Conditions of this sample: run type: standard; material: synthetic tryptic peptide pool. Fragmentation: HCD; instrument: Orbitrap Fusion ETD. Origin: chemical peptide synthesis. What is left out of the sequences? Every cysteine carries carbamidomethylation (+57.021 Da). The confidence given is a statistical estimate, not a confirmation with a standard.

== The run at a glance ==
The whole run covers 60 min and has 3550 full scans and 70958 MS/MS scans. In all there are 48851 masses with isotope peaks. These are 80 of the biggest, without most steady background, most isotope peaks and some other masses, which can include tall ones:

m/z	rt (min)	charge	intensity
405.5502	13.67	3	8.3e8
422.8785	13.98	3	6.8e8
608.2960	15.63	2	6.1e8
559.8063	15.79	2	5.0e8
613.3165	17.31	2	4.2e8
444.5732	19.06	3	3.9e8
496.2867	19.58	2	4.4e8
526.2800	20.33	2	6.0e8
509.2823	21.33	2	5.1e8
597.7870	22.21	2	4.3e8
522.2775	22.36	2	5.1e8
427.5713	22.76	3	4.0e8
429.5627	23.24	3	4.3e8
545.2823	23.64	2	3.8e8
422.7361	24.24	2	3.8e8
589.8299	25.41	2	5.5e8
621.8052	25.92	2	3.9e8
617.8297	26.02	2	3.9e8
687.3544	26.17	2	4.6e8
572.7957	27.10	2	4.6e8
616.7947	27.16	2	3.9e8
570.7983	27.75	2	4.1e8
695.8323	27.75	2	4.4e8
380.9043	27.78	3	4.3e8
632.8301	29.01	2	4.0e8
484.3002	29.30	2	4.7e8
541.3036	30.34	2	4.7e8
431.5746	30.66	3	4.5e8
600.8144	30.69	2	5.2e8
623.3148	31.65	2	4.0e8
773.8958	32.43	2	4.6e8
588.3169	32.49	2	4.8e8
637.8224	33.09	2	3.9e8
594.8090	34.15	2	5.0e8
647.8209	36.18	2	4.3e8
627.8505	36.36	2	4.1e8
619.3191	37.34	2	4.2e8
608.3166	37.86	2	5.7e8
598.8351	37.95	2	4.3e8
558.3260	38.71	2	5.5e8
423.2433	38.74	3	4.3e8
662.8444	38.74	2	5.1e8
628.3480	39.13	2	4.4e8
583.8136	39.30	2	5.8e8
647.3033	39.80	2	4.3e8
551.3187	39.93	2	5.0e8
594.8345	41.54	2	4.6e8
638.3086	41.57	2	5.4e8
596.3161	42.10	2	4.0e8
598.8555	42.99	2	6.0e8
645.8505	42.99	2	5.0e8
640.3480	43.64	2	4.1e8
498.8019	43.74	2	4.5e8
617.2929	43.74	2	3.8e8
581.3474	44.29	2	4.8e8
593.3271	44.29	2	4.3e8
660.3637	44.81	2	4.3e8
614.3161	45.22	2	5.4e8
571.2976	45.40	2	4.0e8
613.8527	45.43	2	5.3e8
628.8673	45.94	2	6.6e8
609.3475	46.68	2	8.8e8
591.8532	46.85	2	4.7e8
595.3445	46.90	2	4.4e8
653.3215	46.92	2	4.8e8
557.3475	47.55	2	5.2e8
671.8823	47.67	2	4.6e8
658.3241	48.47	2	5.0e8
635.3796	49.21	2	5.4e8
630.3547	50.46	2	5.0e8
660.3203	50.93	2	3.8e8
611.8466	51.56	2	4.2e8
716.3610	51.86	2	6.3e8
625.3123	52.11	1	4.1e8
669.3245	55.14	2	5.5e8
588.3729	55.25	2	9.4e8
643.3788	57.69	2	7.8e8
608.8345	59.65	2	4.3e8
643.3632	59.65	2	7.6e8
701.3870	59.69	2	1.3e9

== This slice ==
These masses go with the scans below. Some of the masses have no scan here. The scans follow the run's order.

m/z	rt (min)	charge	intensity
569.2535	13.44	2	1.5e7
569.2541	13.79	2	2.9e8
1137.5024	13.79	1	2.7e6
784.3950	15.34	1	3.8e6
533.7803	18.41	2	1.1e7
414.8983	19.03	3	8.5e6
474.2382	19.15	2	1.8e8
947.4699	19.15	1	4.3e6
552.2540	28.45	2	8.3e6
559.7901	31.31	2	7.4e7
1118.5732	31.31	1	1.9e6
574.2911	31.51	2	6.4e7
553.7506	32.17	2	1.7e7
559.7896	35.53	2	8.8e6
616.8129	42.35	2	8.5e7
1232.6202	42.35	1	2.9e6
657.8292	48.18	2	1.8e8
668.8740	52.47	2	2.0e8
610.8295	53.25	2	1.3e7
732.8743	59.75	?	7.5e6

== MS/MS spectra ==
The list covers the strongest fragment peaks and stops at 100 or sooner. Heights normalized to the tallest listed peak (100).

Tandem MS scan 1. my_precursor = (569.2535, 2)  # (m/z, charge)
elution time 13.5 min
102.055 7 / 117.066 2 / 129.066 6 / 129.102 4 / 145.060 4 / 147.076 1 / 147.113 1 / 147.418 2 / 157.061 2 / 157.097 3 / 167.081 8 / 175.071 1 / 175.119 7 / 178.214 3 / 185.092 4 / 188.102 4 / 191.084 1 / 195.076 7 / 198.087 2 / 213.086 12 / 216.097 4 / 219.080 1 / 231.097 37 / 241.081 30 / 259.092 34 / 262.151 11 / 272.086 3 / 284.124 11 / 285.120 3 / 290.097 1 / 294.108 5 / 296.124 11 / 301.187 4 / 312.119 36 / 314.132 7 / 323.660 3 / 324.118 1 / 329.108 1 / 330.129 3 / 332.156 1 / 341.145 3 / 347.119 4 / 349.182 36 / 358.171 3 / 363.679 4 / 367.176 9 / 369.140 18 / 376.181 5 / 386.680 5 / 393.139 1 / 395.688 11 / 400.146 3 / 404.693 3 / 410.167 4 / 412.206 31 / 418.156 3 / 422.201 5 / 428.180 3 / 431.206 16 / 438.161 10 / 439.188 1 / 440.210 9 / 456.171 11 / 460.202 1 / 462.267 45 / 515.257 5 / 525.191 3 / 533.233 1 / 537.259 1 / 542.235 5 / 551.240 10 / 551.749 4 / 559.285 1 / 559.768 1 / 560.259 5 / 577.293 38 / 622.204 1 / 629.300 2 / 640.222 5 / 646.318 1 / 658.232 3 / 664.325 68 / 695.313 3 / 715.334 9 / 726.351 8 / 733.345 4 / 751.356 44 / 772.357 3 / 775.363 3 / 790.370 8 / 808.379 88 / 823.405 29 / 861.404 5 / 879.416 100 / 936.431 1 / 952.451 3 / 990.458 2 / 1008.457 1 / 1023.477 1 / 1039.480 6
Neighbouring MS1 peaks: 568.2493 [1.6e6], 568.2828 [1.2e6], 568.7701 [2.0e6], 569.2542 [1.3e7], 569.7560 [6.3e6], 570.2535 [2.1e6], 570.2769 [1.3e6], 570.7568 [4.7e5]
Peptide candidates: {"EEAGSSDLSSR": "confident, 99%"}
Explained peaks:
y9 879.416
y8 808.379
y6 664.325
y4 462.267
y7 751.356
y5 577.293
a2 231.097
b3-18 312.119
y3 349.182
b2 259.092
b2-18 241.081
b4-18 369.140
y9-18(2+) 431.206
y2 262.151
y8-18(2+) 395.688
b5-18 456.171
y9(2+) 440.210
y7-18(2+) 367.176
y8-18 790.370
y1 175.119
a1 102.055
internal AG 129.066
y9-18 861.404
y7(2+) 376.181
internal AGS 216.097
internal GS 145.060
internal GSSD 347.119
y7-18 733.345
b7-18 658.232
y6-18(2+) 323.660
b3 330.129
y8(2+) 404.693
internal SSD-18 272.086
internal AGS-18 198.087
internal GS-28 117.066
internal SS-18 157.061
internal SSD 290.097
internal SS-28 147.076
y10 1008.457
y6-18 646.318
y5-18 559.285
internal SS 175.071
y3-17 332.156

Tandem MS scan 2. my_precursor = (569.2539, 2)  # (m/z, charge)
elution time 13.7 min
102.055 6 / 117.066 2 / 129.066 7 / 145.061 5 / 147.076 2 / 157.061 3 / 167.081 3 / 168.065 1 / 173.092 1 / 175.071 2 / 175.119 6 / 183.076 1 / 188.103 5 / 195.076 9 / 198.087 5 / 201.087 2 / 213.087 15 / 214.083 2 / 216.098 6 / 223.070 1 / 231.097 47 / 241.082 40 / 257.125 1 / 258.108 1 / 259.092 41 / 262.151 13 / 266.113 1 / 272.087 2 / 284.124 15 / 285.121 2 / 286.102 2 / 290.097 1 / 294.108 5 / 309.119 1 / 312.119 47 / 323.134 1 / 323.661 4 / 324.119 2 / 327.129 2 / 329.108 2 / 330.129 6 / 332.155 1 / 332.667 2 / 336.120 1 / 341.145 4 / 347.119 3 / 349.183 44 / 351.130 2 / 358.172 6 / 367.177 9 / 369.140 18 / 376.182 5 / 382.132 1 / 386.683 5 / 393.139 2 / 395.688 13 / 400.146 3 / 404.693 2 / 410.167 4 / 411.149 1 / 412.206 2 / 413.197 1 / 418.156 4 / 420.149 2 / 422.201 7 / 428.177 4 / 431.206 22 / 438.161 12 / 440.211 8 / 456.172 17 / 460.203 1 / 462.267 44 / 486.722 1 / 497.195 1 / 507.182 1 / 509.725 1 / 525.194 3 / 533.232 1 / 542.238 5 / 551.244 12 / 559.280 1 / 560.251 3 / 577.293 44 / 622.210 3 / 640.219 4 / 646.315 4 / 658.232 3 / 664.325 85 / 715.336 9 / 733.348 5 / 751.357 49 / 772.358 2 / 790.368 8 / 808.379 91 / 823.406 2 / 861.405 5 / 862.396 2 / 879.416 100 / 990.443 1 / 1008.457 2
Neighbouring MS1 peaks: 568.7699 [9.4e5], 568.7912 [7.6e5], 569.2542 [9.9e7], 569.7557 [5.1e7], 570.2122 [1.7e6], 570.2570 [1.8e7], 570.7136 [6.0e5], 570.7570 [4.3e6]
The same precursor as scan 1 and at about the same time. The peaks in common include scan 1's y6, y7, y7(2+), y8, y8(2+), y9, y9(2+) and y10.
Peptide candidates: {"EEAGSSDLSSR": "confident, 99%"}
Explained peaks:
y9 879.416
y8 808.379
y6 664.325
y7 751.357
b3-18 312.119
a2 231.097
y3 349.183
y5 577.293
y4 462.267
b2 259.092
b2-18 241.082
y9-18(2+) 431.206
b4-18 369.140
b5-18 456.172
y8-18(2+) 395.688
y2 262.151
y7-18(2+) 367.177
y9(2+) 440.211
y8-18 790.368
internal AG 129.066
a1 102.055
internal AGS 216.098
b3 330.129
y1 175.119
internal GS 145.061
y9-18 861.405
y7(2+) 376.182
internal AGS-18 198.087
y7-18 733.348
y6-18 646.315
y6-18(2+) 323.661
parent-18(2+) 560.251
b7-18 658.232
internal SS-18 157.061
internal GSSD 347.119
y8(2+) 404.693
internal SS 175.071
internal SSD-18 272.087
internal GS-28 117.066
y10 1008.457
y6(2+) 332.667
internal SS-28 147.076
internal EA 201.087
y9-17 862.396
internal SSD 290.097
y10-18 990.443
y3-17 332.155
internal EA-18 183.076
y5-18 559.280
internal EAG 258.108
internal EA-28 173.092

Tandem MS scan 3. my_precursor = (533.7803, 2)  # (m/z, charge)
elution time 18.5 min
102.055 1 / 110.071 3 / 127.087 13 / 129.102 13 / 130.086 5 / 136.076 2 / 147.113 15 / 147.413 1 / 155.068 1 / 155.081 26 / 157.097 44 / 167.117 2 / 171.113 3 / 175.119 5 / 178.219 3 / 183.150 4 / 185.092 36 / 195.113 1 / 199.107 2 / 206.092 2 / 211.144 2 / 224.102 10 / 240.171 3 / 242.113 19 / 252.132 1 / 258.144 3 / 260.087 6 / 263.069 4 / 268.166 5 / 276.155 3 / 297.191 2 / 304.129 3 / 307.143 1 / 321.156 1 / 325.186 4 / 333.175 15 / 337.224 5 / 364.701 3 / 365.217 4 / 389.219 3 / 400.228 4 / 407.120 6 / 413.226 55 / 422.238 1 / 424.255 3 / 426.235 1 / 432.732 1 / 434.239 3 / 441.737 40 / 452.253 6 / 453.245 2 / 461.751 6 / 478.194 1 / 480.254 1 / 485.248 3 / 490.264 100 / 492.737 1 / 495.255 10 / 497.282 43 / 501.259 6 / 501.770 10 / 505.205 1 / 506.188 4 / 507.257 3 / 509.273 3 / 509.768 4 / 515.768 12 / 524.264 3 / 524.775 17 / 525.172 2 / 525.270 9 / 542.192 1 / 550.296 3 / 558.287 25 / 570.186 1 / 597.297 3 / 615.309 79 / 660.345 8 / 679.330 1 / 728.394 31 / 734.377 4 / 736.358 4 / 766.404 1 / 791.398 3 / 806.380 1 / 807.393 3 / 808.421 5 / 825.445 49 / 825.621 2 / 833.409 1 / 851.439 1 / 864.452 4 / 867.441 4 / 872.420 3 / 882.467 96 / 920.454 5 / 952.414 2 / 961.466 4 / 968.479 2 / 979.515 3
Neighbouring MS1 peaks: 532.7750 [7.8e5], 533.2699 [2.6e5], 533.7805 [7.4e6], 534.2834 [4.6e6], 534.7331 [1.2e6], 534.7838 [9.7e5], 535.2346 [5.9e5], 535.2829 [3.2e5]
Peptide candidates: {"SPGPLGPQGEK": "confident, 99%"}
Explained peaks:
y10(2+) 490.264
y9 882.467
y6 615.309
y8(2+) 413.226
y8 825.445
a2 157.097
y9(2+) 441.737
b2 185.092
y7 728.394
internal PG 155.081
y5 558.287
b3 242.113
parent-18(2+) 524.775
y1 147.113
y3 333.175
internal PG-28 127.087
y1-18 129.102
b3-18 224.102
parent-17(2+) 525.270
b5 452.253
b10 920.454
internal GPL 268.166
y8-17 808.421
y1-17 130.086
internal PL-28 183.150
internal GPLG 325.186
internal PGPL 365.217
y9-18 864.452
b8 734.377
y6-18 597.297
b5-18 434.239
b6 509.273
internal PLGPQG 550.296
a5 424.255
b9 791.398
y2 276.155
y10 979.515
y2-18 258.144
y7(2+) 364.701
internal LG 171.113
internal PL 211.144
y9-18(2+) 432.732
b4-18 321.156
immonium E 102.055
internal PGPLG 422.238
internal PGP 252.132

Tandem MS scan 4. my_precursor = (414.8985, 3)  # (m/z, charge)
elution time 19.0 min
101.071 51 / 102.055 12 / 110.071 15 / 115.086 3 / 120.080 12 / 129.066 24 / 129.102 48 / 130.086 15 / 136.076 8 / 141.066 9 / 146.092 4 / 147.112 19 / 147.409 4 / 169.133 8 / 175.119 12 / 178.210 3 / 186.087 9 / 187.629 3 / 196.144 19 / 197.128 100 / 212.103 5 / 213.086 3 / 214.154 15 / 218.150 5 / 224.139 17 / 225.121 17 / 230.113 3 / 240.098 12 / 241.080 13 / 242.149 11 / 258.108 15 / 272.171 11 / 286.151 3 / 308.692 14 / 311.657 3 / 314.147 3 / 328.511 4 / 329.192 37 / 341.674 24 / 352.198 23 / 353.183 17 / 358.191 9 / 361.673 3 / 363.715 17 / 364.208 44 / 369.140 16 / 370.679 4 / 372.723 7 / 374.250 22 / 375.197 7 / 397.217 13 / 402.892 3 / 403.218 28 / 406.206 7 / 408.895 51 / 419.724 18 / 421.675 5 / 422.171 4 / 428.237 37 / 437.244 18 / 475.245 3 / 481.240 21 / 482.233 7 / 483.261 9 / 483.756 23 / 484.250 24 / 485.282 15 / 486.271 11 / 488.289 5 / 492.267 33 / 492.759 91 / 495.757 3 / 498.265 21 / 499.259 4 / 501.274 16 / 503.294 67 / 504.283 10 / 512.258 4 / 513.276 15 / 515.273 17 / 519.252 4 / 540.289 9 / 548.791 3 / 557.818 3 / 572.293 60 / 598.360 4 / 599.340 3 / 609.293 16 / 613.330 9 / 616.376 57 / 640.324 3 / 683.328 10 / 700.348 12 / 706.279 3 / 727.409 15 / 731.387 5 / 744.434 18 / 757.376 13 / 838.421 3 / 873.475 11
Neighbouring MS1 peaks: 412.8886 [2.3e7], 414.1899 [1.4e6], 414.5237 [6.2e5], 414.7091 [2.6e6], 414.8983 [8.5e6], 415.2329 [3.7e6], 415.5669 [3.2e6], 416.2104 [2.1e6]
Peptide candidates: {"VLQCLLWGPR as its M+1 isotope": "tentative, 40%", "none of these": "tentative, 60%"}
Explained peaks:
immonium Q 101.071
y3 329.192
y4 515.273
b6 727.409
y1 175.119
y2 272.171

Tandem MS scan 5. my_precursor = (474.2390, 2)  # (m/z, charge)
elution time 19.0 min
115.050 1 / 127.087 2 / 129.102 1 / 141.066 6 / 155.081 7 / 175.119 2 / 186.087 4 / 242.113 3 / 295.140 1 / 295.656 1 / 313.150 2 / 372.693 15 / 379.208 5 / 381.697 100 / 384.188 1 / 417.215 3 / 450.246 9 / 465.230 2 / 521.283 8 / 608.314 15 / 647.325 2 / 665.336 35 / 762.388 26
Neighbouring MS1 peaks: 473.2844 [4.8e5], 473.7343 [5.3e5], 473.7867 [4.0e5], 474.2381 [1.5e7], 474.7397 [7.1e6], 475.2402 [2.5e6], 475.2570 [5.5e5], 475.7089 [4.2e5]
Peptide candidates: {"GGAPGSAAGFR": "confident, 99%"}
Explained peaks:
y8(2+) 381.697
y7 665.336
y8 762.388
y6 608.314
y8-18(2+) 372.693
y4 450.246
y5 521.283
internal PG 155.081
y3 379.208
b3 186.087
internal PGS 242.113
y9(2+) 417.215
y1 175.119
internal APGS 313.150
y7-18 647.325
internal PG-28 127.087
parent-18(2+) 465.230
internal PGSAA 384.188
b2 115.050
y6-18(2+) 295.656

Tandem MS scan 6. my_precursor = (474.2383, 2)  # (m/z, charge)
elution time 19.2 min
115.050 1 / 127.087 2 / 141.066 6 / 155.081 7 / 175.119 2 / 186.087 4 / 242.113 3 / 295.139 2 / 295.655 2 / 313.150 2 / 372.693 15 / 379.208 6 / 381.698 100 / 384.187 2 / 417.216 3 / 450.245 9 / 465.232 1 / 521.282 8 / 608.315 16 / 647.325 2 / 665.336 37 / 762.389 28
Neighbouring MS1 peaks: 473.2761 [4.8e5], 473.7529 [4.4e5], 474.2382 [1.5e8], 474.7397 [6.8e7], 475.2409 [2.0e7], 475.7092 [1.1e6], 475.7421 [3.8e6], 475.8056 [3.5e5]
Same precursor as scan 5 and at about the same time. Recurring here: that scan's y3, y4, y5, y6, y7, y8, y8(2+) and y9(2+).
Peptide candidates: {"GGAPGSAAGFR": "confident, 99%"}
Explained peaks:
y8(2+) 381.698
y7 665.336
y8 762.389
y6 608.315
y8-18(2+) 372.693
y4 450.245
y5 521.282
internal PG 155.081
y3 379.208
b3 186.087
internal PGS 242.113
y9(2+) 417.216
internal APGS 313.150
y7-18 647.325
y6-18(2+) 295.655
internal PG-28 127.087
internal PGSAA 384.187
y1 175.119
b2 115.050
parent-18(2+) 465.232

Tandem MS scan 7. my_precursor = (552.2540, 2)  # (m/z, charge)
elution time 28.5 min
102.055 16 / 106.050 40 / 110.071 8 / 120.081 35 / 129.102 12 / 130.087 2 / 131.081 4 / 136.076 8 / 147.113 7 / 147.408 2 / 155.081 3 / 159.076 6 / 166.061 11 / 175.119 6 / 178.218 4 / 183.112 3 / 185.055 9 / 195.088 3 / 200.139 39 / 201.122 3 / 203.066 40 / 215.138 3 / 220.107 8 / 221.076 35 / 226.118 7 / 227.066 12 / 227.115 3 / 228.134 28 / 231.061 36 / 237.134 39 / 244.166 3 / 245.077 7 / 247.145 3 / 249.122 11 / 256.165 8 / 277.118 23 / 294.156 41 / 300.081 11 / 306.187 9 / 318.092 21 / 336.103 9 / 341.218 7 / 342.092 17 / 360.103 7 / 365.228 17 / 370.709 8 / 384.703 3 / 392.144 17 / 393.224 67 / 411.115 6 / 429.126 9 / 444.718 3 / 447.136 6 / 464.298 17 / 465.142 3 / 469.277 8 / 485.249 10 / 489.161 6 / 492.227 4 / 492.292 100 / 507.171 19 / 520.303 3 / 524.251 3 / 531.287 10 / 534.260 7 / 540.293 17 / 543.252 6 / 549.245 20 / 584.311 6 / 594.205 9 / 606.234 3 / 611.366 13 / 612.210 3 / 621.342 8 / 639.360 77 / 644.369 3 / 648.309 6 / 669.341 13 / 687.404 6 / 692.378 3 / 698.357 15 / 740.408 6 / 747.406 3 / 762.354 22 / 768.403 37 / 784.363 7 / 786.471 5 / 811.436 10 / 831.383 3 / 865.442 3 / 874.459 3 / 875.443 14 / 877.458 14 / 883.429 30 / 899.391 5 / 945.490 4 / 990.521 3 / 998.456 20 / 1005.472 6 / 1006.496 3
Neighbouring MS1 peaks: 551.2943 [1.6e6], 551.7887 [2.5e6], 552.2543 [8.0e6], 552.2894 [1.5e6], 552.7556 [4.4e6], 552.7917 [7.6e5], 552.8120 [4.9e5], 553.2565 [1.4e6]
Peptide candidates: {"VHGVVFEDDS": "confident, 99%"}
Explained peaks:
b5 492.292
b6 639.360
b4 393.224
b3 294.156
y2-18 203.066
y1 106.050
b2 237.134
b7 768.403
internal DD 231.061
immonium F 120.081
y2 221.076
b8 883.429
internal FE 277.118
y3-18 318.092
b9 998.456
internal FEDD 507.171
a4 365.228
internal EDD-18 342.092
internal FED 392.144
a5 464.298
immonium E 102.055
a6 611.366
internal ED-18 227.066
internal FE-28 249.122
y5-18 594.205
y3 336.103
internal GVV 256.165
immonium H 110.071
internal EDD 360.103
internal ED 245.077
a7 740.408
parent-18(2+) 543.252
y4-18 447.136
internal HG 195.088
internal VF 247.145
y5 612.210
y4 465.142
b7(2+) 384.703

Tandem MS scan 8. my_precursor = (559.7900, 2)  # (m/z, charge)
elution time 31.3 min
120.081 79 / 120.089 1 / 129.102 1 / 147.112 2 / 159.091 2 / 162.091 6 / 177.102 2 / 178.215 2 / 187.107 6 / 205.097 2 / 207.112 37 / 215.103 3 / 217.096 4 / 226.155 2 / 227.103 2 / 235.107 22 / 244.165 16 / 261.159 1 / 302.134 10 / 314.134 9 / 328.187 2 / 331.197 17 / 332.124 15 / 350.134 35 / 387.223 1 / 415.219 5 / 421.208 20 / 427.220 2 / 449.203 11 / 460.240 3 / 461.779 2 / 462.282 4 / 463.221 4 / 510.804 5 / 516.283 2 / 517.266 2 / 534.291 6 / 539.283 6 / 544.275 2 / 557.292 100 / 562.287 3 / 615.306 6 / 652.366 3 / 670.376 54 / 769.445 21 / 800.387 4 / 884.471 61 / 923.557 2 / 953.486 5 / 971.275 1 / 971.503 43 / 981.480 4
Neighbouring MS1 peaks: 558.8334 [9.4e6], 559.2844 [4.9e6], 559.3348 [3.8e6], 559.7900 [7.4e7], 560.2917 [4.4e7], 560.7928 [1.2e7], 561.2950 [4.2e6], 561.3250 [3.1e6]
Peptide candidates: {"FSDVLPESPK": "confident, 99%"}
Explained peaks:
y5 557.292
immonium F 120.081
y8 884.471
y6 670.376
y9 971.503
a2 207.112
b3 350.134
b2 235.107
y7 769.445
a4 421.208
y3 331.197
y2 244.165
b3-18 332.124
b4 449.203
internal SDV 302.134
internal PES 314.134
internal DV-28 187.107
y5-18 539.283
a5 534.291
y9-18 953.486
internal SDVL 415.219
b2-18 217.096
y6-18 652.366
b5 562.287
internal DV 215.103
y4 460.240
internal LPES 427.220
y2-18 226.155
y1 147.112
internal PE 227.103
internal DVL 328.187
b5-18 544.275
y1-18 129.102

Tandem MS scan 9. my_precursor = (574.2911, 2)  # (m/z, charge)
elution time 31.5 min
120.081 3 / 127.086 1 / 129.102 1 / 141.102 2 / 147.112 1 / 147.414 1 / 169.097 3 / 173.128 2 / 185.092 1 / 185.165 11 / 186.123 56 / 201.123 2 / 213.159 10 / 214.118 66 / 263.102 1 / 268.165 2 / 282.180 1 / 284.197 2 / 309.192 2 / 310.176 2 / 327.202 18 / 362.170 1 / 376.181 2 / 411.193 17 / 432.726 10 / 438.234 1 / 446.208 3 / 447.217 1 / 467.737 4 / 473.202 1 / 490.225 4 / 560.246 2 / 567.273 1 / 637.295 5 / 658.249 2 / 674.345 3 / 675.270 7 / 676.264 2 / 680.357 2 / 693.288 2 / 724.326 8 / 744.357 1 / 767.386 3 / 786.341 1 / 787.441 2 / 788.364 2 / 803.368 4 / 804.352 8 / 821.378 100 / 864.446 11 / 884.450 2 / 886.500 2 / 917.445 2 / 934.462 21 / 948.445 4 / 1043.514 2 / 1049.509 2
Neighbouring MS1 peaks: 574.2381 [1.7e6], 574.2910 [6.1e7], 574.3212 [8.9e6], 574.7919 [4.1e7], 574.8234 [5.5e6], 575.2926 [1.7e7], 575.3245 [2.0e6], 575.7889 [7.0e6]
Peptide candidates: {"NVIPSFNNDK": "confident, 99%"}
Explained peaks:
y7 821.378
b2 214.118
a2 186.123
y8 934.462
b3 327.202
y7(2+) 411.193
internal VI-28 185.165
internal VI 213.159
y7-17 804.352
y6 724.326
internal PSFNND 675.270
y5 637.295
y4 490.225
y7-18 803.368
y8(2+) 467.737
internal PSFN 446.208
immonium F 120.081
b3-18 309.192
y3 376.181
b3-17 310.176
internal PSFNN 560.246
internal PSFNND isotope 676.264
y1 147.112
y1-18 129.102
internal PS 185.092
y4-17 473.202
internal PSFN isotope 447.217

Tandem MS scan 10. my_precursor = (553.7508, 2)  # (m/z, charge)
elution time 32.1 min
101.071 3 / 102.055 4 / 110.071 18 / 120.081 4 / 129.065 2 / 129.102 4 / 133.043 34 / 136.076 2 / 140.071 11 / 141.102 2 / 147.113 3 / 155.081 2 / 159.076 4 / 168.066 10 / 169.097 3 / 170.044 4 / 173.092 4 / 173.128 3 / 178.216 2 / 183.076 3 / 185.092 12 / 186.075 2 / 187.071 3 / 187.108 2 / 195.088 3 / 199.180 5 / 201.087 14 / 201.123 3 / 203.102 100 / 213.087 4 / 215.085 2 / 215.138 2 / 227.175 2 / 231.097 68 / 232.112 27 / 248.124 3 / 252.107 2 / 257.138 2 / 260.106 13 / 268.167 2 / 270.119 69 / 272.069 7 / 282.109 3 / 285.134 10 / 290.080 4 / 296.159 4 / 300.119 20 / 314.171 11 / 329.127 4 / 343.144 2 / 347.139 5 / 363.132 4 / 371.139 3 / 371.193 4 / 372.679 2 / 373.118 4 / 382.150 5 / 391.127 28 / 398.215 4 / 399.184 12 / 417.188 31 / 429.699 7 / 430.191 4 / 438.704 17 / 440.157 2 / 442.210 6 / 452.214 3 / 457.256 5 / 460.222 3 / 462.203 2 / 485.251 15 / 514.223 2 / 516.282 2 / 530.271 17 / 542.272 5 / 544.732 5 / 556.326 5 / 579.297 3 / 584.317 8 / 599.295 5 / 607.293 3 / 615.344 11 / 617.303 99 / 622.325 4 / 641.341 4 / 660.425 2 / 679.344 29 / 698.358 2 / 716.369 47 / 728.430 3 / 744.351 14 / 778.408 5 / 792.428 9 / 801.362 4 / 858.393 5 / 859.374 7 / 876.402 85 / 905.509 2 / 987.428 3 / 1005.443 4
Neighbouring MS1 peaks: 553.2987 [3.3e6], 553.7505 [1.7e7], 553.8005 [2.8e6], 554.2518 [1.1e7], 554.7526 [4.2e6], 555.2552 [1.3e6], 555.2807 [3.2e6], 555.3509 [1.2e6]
Peptide candidates: {"TECVSLFHGG": "confident, 99%"}
Explained peaks:
a2 203.102
y6 617.303
y8 876.402
y3 270.119
b2 231.097
y7 716.369
immonium C(cam) 133.043
y4 417.188
b3 391.127
internal CV-28 232.112
immonium H 110.071
y8(2+) 438.704
y5 530.271
internal SLFH 485.251
internal CV 260.106
internal FH 285.134
internal EC-18 272.069
y8-18(2+) 429.699
internal CVS 347.139
y6-18 599.295
y8-18 858.393
immonium F 120.081
y9 1005.443
b2-18 213.087
b3-18 373.118
internal EC 290.080
a3 363.132
internal LFH 398.215
internal CVS-18 329.127
immonium E 102.055
internal VS-18 169.097
internal SL 201.123
internal CVSL 460.222
internal HG 195.088
y9-18 987.428
internal SL-28 173.128
internal VS 187.108
y7-18 698.358
internal FH-28 257.138
y3-18 252.107

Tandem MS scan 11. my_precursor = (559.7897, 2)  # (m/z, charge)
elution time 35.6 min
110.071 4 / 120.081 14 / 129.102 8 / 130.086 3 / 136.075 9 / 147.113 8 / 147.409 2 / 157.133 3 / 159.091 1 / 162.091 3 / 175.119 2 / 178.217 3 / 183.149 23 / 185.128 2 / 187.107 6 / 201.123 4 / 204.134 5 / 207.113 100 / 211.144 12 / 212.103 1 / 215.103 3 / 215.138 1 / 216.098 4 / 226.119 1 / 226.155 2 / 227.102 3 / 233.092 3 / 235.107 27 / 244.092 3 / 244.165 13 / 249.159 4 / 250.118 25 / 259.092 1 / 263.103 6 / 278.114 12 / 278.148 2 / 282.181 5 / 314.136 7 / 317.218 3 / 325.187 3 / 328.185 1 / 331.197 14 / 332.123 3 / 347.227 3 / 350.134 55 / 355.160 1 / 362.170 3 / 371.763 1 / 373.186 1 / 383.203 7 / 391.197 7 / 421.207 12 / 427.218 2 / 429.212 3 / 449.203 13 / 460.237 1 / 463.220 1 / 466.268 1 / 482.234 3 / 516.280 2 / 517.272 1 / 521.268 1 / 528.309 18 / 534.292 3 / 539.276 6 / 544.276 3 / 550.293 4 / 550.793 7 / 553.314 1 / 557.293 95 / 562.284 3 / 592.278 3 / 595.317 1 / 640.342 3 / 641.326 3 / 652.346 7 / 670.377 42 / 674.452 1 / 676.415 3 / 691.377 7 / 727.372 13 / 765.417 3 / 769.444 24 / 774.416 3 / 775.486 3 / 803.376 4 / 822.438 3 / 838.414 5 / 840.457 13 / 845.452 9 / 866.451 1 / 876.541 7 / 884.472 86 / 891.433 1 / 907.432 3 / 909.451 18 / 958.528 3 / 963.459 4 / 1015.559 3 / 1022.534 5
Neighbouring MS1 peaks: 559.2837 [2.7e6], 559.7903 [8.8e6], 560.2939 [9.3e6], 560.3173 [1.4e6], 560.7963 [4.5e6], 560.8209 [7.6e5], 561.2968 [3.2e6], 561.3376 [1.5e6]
The same precursor as scan 8, but 4 min later. Recurring here: that scan's y1, y2, y3, y4, y5, y6, y7 and y8.
Peptide candidates: {"FSDVLPESPK": "confident, 98%"}
Explained peaks:
a2 207.113
y5 557.293
y8 884.472
b3 350.134
y6 670.377
b2 235.107
y7 769.444
internal LP-28 183.149
y3 331.197
immonium F 120.081
b4 449.203
y2 244.165
internal LP 211.144
a4 421.207
y1 147.113
y1-18 129.102
internal PES 314.136
internal DV-28 187.107
y5-18 539.276
internal DV 215.103
a5 534.292
b6-18 641.326
b3-18 332.123
y1-17 130.086
internal PE 227.102
b5-18 544.276
b5 562.284
y2-18 226.155
internal LPES 427.218
y4 460.237
internal DVL 328.185

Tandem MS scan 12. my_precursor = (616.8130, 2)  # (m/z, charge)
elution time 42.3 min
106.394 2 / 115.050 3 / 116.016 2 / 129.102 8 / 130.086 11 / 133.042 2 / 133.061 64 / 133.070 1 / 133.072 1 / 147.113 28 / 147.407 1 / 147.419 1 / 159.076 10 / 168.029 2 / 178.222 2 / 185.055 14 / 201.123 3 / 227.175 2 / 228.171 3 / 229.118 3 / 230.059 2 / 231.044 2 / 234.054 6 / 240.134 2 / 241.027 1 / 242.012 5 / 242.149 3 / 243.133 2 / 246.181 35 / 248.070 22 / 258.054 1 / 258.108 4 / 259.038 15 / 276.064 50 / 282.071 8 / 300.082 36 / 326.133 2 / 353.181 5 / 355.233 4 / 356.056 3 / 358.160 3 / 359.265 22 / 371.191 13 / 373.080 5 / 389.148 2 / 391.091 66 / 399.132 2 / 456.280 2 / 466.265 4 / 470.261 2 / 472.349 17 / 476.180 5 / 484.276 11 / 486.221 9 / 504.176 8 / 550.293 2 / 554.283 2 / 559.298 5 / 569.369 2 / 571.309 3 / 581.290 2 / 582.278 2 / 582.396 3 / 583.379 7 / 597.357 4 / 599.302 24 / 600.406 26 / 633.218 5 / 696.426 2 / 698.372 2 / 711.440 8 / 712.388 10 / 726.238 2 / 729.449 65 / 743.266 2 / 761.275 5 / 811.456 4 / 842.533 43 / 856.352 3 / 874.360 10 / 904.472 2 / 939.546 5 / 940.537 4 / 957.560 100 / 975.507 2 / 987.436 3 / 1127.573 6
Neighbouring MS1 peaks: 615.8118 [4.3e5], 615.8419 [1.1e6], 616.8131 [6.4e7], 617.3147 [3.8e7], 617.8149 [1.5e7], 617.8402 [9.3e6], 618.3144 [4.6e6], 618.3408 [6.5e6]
Peptide candidates: {"DCDLEQLIVK": "confident, 99%"}
Explained peaks:
y8 957.560
b3 391.091
y6 729.449
b2 276.064
y7 842.533
y2 246.181
y1 147.113
y5 600.406
a2 248.070
y3 359.265
y4 472.349
internal LEQ 371.191
internal LEQL 484.276
y1-17 130.086
b7 874.360
internal DLEQ 486.221
y1-18 129.102
y6-18 711.440
b4 504.176
y5-17 583.379
b6 761.275
y9(2+) 559.298
b5 633.218
a4 476.180
b3-18 373.080
y8-18 939.546
internal LEQ-18 353.181
internal QLI 355.233
internal EQ 258.108
y8-17 940.537
internal QL 242.149
internal DLE 358.160
y2-18 228.171
internal DL 229.118
b7-18 856.352
b8 987.436
internal DL-28 201.123
internal CDL 389.148
b6-18 743.266
y9-18(2+) 550.293
internal LE 243.133
immonium C(cam) 133.042
internal LI 227.175
b2-18 258.054

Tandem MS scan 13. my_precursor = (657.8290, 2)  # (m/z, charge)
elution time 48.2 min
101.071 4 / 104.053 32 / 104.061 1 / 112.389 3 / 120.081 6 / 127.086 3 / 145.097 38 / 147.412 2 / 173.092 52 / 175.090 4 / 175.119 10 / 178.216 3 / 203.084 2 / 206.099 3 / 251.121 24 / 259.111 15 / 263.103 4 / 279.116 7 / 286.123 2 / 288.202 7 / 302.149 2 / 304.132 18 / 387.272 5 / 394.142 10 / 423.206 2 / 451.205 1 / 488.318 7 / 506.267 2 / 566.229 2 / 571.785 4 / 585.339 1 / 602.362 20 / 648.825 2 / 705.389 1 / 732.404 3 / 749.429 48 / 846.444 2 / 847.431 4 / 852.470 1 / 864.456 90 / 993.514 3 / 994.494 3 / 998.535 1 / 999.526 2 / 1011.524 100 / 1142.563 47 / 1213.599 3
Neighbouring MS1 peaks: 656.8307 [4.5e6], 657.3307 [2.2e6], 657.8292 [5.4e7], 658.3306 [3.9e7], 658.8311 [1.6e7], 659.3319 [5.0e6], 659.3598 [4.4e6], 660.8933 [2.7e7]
Peptide candidates: {"TAMFDFNTVLR": "confident, 99%"}
Explained peaks:
y8 1011.524
y7 864.456
b2 173.092
y6 749.429
y9 1142.563
a2 145.097
immonium M 104.053
internal MF-28 251.121
y5 602.362
b3 304.132
y1 175.119
internal MFD 394.142
internal MF 279.116
y4 488.318
y2 288.202
immonium F 120.081
y3 387.272
y9(2+) 571.785
internal FD 263.103
y7-17 847.431
internal AM-28 175.090
y8-18 993.514
y8-17 994.494
y6-17 732.404
y10 1213.599
a4 423.206
y8(2+) 506.267
y7-18 846.444
parent-18(2+) 648.825
b3-18 286.123
internal AM 203.084
b5 566.229
b4 451.205
y5-17 585.339

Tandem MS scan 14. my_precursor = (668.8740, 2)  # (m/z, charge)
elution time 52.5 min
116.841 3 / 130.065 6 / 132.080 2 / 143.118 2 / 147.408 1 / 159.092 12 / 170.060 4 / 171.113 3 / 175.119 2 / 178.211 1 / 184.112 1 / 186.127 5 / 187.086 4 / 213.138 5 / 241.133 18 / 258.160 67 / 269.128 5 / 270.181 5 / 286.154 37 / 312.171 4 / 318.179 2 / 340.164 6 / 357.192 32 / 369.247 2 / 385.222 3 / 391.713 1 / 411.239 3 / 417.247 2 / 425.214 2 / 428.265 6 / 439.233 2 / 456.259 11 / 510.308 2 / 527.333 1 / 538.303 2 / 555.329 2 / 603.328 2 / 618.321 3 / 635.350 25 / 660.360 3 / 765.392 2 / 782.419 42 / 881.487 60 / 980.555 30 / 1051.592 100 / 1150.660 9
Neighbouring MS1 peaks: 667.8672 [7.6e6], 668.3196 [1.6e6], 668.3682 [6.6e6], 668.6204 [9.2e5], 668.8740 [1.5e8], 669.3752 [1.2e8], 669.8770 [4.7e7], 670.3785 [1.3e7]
Peptide candidates: {"WVAVVFPLSYR": "confident, 99%"}
Explained peaks:
y9 1051.592
a2 258.160
y7 881.487
y6 782.419
b2 286.154
b3 357.192
y8 980.555
y5 635.350
immonium W 159.092
b4 456.259
y10 1150.660
a4 428.265
internal VAV 270.181
y5-17 618.321
parent-17(2+) 660.360
internal VA 171.113
y1 175.119
b5 555.329
y6-17 765.392
internal VA-28 143.118
internal AVVF 417.247
y3 425.214
internal VAVV 369.247
y5(2+) 318.179
y4 538.303
y6(2+) 391.713
a5 527.333

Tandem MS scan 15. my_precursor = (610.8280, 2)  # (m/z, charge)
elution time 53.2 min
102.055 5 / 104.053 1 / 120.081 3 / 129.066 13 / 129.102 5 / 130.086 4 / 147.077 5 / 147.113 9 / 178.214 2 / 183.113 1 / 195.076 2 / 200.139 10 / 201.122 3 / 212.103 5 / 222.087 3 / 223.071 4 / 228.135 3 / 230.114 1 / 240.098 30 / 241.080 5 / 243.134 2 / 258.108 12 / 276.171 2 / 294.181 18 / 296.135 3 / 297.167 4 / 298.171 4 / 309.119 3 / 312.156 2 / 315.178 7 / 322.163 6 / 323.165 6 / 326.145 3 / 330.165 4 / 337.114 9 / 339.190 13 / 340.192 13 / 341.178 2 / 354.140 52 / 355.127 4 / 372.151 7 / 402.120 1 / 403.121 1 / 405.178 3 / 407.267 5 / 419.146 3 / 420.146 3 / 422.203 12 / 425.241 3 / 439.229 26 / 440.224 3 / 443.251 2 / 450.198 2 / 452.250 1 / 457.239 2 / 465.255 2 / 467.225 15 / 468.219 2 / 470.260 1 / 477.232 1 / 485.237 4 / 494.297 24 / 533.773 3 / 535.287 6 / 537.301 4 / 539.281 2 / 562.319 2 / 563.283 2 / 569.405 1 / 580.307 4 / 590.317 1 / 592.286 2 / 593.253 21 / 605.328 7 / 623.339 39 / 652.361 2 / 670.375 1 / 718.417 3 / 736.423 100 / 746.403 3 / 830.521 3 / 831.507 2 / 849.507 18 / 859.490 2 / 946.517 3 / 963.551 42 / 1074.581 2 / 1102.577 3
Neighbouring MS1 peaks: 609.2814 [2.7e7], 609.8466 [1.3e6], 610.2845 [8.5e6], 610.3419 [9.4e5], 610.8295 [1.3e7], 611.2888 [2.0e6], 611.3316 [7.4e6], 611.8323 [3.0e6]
Peptide candidates: {"EQNILESLFK": "confident, 99%"}
Explained peaks:
y6 736.423
b3-18 354.140
y8 963.551
y5 623.339
b2-18 240.098
y4 494.297
y7 849.507
y2 294.181
b4-18 467.225
b2 258.108
internal NI-28 200.139
y1 147.113
y5-18 605.328
b3 372.151
a1 102.055
y1-18 129.102
y3 407.267
b2-17 241.080
y9-18(2+) 537.301
b5-18 580.307
y1-17 130.086
internal LES 330.165
b3-17 355.127
b4 485.237
internal SL 201.122
y8-17 946.517
internal NI 228.135
immonium F 120.081
y6-18 718.417
internal ILES 443.251
internal LES-18 312.156
y2-18 276.171
a4 457.239
internal LE 243.134
b4-18 isotope 468.219
internal NILE 470.260
internal ESLF 477.232
a2 230.114
internal SL-18 183.113

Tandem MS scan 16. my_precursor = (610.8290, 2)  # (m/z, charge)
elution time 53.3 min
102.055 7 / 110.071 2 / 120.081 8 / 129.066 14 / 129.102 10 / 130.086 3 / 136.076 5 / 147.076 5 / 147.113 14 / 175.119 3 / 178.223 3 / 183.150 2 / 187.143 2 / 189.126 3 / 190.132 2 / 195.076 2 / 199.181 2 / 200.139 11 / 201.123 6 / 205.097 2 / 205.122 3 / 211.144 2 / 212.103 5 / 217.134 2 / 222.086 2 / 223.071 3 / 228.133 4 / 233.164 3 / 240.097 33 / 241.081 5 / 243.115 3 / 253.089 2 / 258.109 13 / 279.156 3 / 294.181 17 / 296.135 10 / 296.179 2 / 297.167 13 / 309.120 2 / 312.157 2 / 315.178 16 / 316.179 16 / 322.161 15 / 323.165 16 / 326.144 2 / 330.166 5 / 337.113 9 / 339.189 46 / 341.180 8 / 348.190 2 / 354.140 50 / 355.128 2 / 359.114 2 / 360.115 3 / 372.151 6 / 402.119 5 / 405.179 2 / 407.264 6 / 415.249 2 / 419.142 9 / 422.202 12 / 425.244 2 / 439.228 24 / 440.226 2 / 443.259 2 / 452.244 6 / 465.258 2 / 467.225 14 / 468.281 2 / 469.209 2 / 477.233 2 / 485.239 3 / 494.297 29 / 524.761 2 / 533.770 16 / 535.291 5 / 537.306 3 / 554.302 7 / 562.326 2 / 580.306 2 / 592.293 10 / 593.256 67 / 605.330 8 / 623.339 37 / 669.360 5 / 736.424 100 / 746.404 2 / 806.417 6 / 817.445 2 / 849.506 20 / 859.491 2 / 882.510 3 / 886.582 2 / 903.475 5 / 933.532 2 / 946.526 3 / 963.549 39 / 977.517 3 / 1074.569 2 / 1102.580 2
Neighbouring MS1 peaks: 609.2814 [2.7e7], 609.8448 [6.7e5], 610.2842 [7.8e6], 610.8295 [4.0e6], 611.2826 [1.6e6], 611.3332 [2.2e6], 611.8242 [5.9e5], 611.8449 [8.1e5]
The same precursor as scan 15 and at about the same time. The peaks in common include scan 15's y1, y2, y3, y4, y5, y6, y7 and y8.
Peptide candidates: {"EQNILESLFK": "confident, 99%"}
Explained peaks:
y6 736.424
b3-18 354.140
y8 963.549
y5 623.339
b2-18 240.097
y4 494.297
y7 849.506
y2 294.181
b4-18 467.225
y1 147.113
b2 258.109
internal NI-28 200.139
y1-18 129.102
immonium F 120.081
y5-18 605.330
a1 102.055
b3 372.151
internal SL 201.123
y3 407.264
internal LES 330.166
b2-17 241.081
internal NI 228.133
y1-17 130.086
b4 485.239
y9-18(2+) 537.306
y8-17 946.526
internal LES-18 312.157
b3-17 355.128
b5-18 580.306
internal ESLF 477.233
internal SLF 348.190

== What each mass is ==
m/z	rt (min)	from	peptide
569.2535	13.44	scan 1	EEAGSSDLSSR
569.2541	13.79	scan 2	EEAGSSDLSSR
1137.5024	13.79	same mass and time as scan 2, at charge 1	EEAGSSDLSSR
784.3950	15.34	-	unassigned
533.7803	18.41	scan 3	SPGPLGPQGEK
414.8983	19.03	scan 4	VLQCLLWGPR as its M+1 isotope (only a guess)
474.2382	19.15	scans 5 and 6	GGAPGSAAGFR
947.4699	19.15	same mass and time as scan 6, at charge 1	GGAPGSAAGFR
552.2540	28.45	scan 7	VHGVVFEDDS
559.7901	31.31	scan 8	FSDVLPESPK
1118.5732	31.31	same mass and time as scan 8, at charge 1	FSDVLPESPK
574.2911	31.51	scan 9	NVIPSFNNDK
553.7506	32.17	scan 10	TECVSLFHGG
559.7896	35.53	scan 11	FSDVLPESPK
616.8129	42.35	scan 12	DCDLEQLIVK
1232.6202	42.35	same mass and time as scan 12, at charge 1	DCDLEQLIVK
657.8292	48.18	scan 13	TAMFDFNTVLR
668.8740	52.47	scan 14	WVAVVFPLSYR
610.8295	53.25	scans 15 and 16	EQNILESLFK
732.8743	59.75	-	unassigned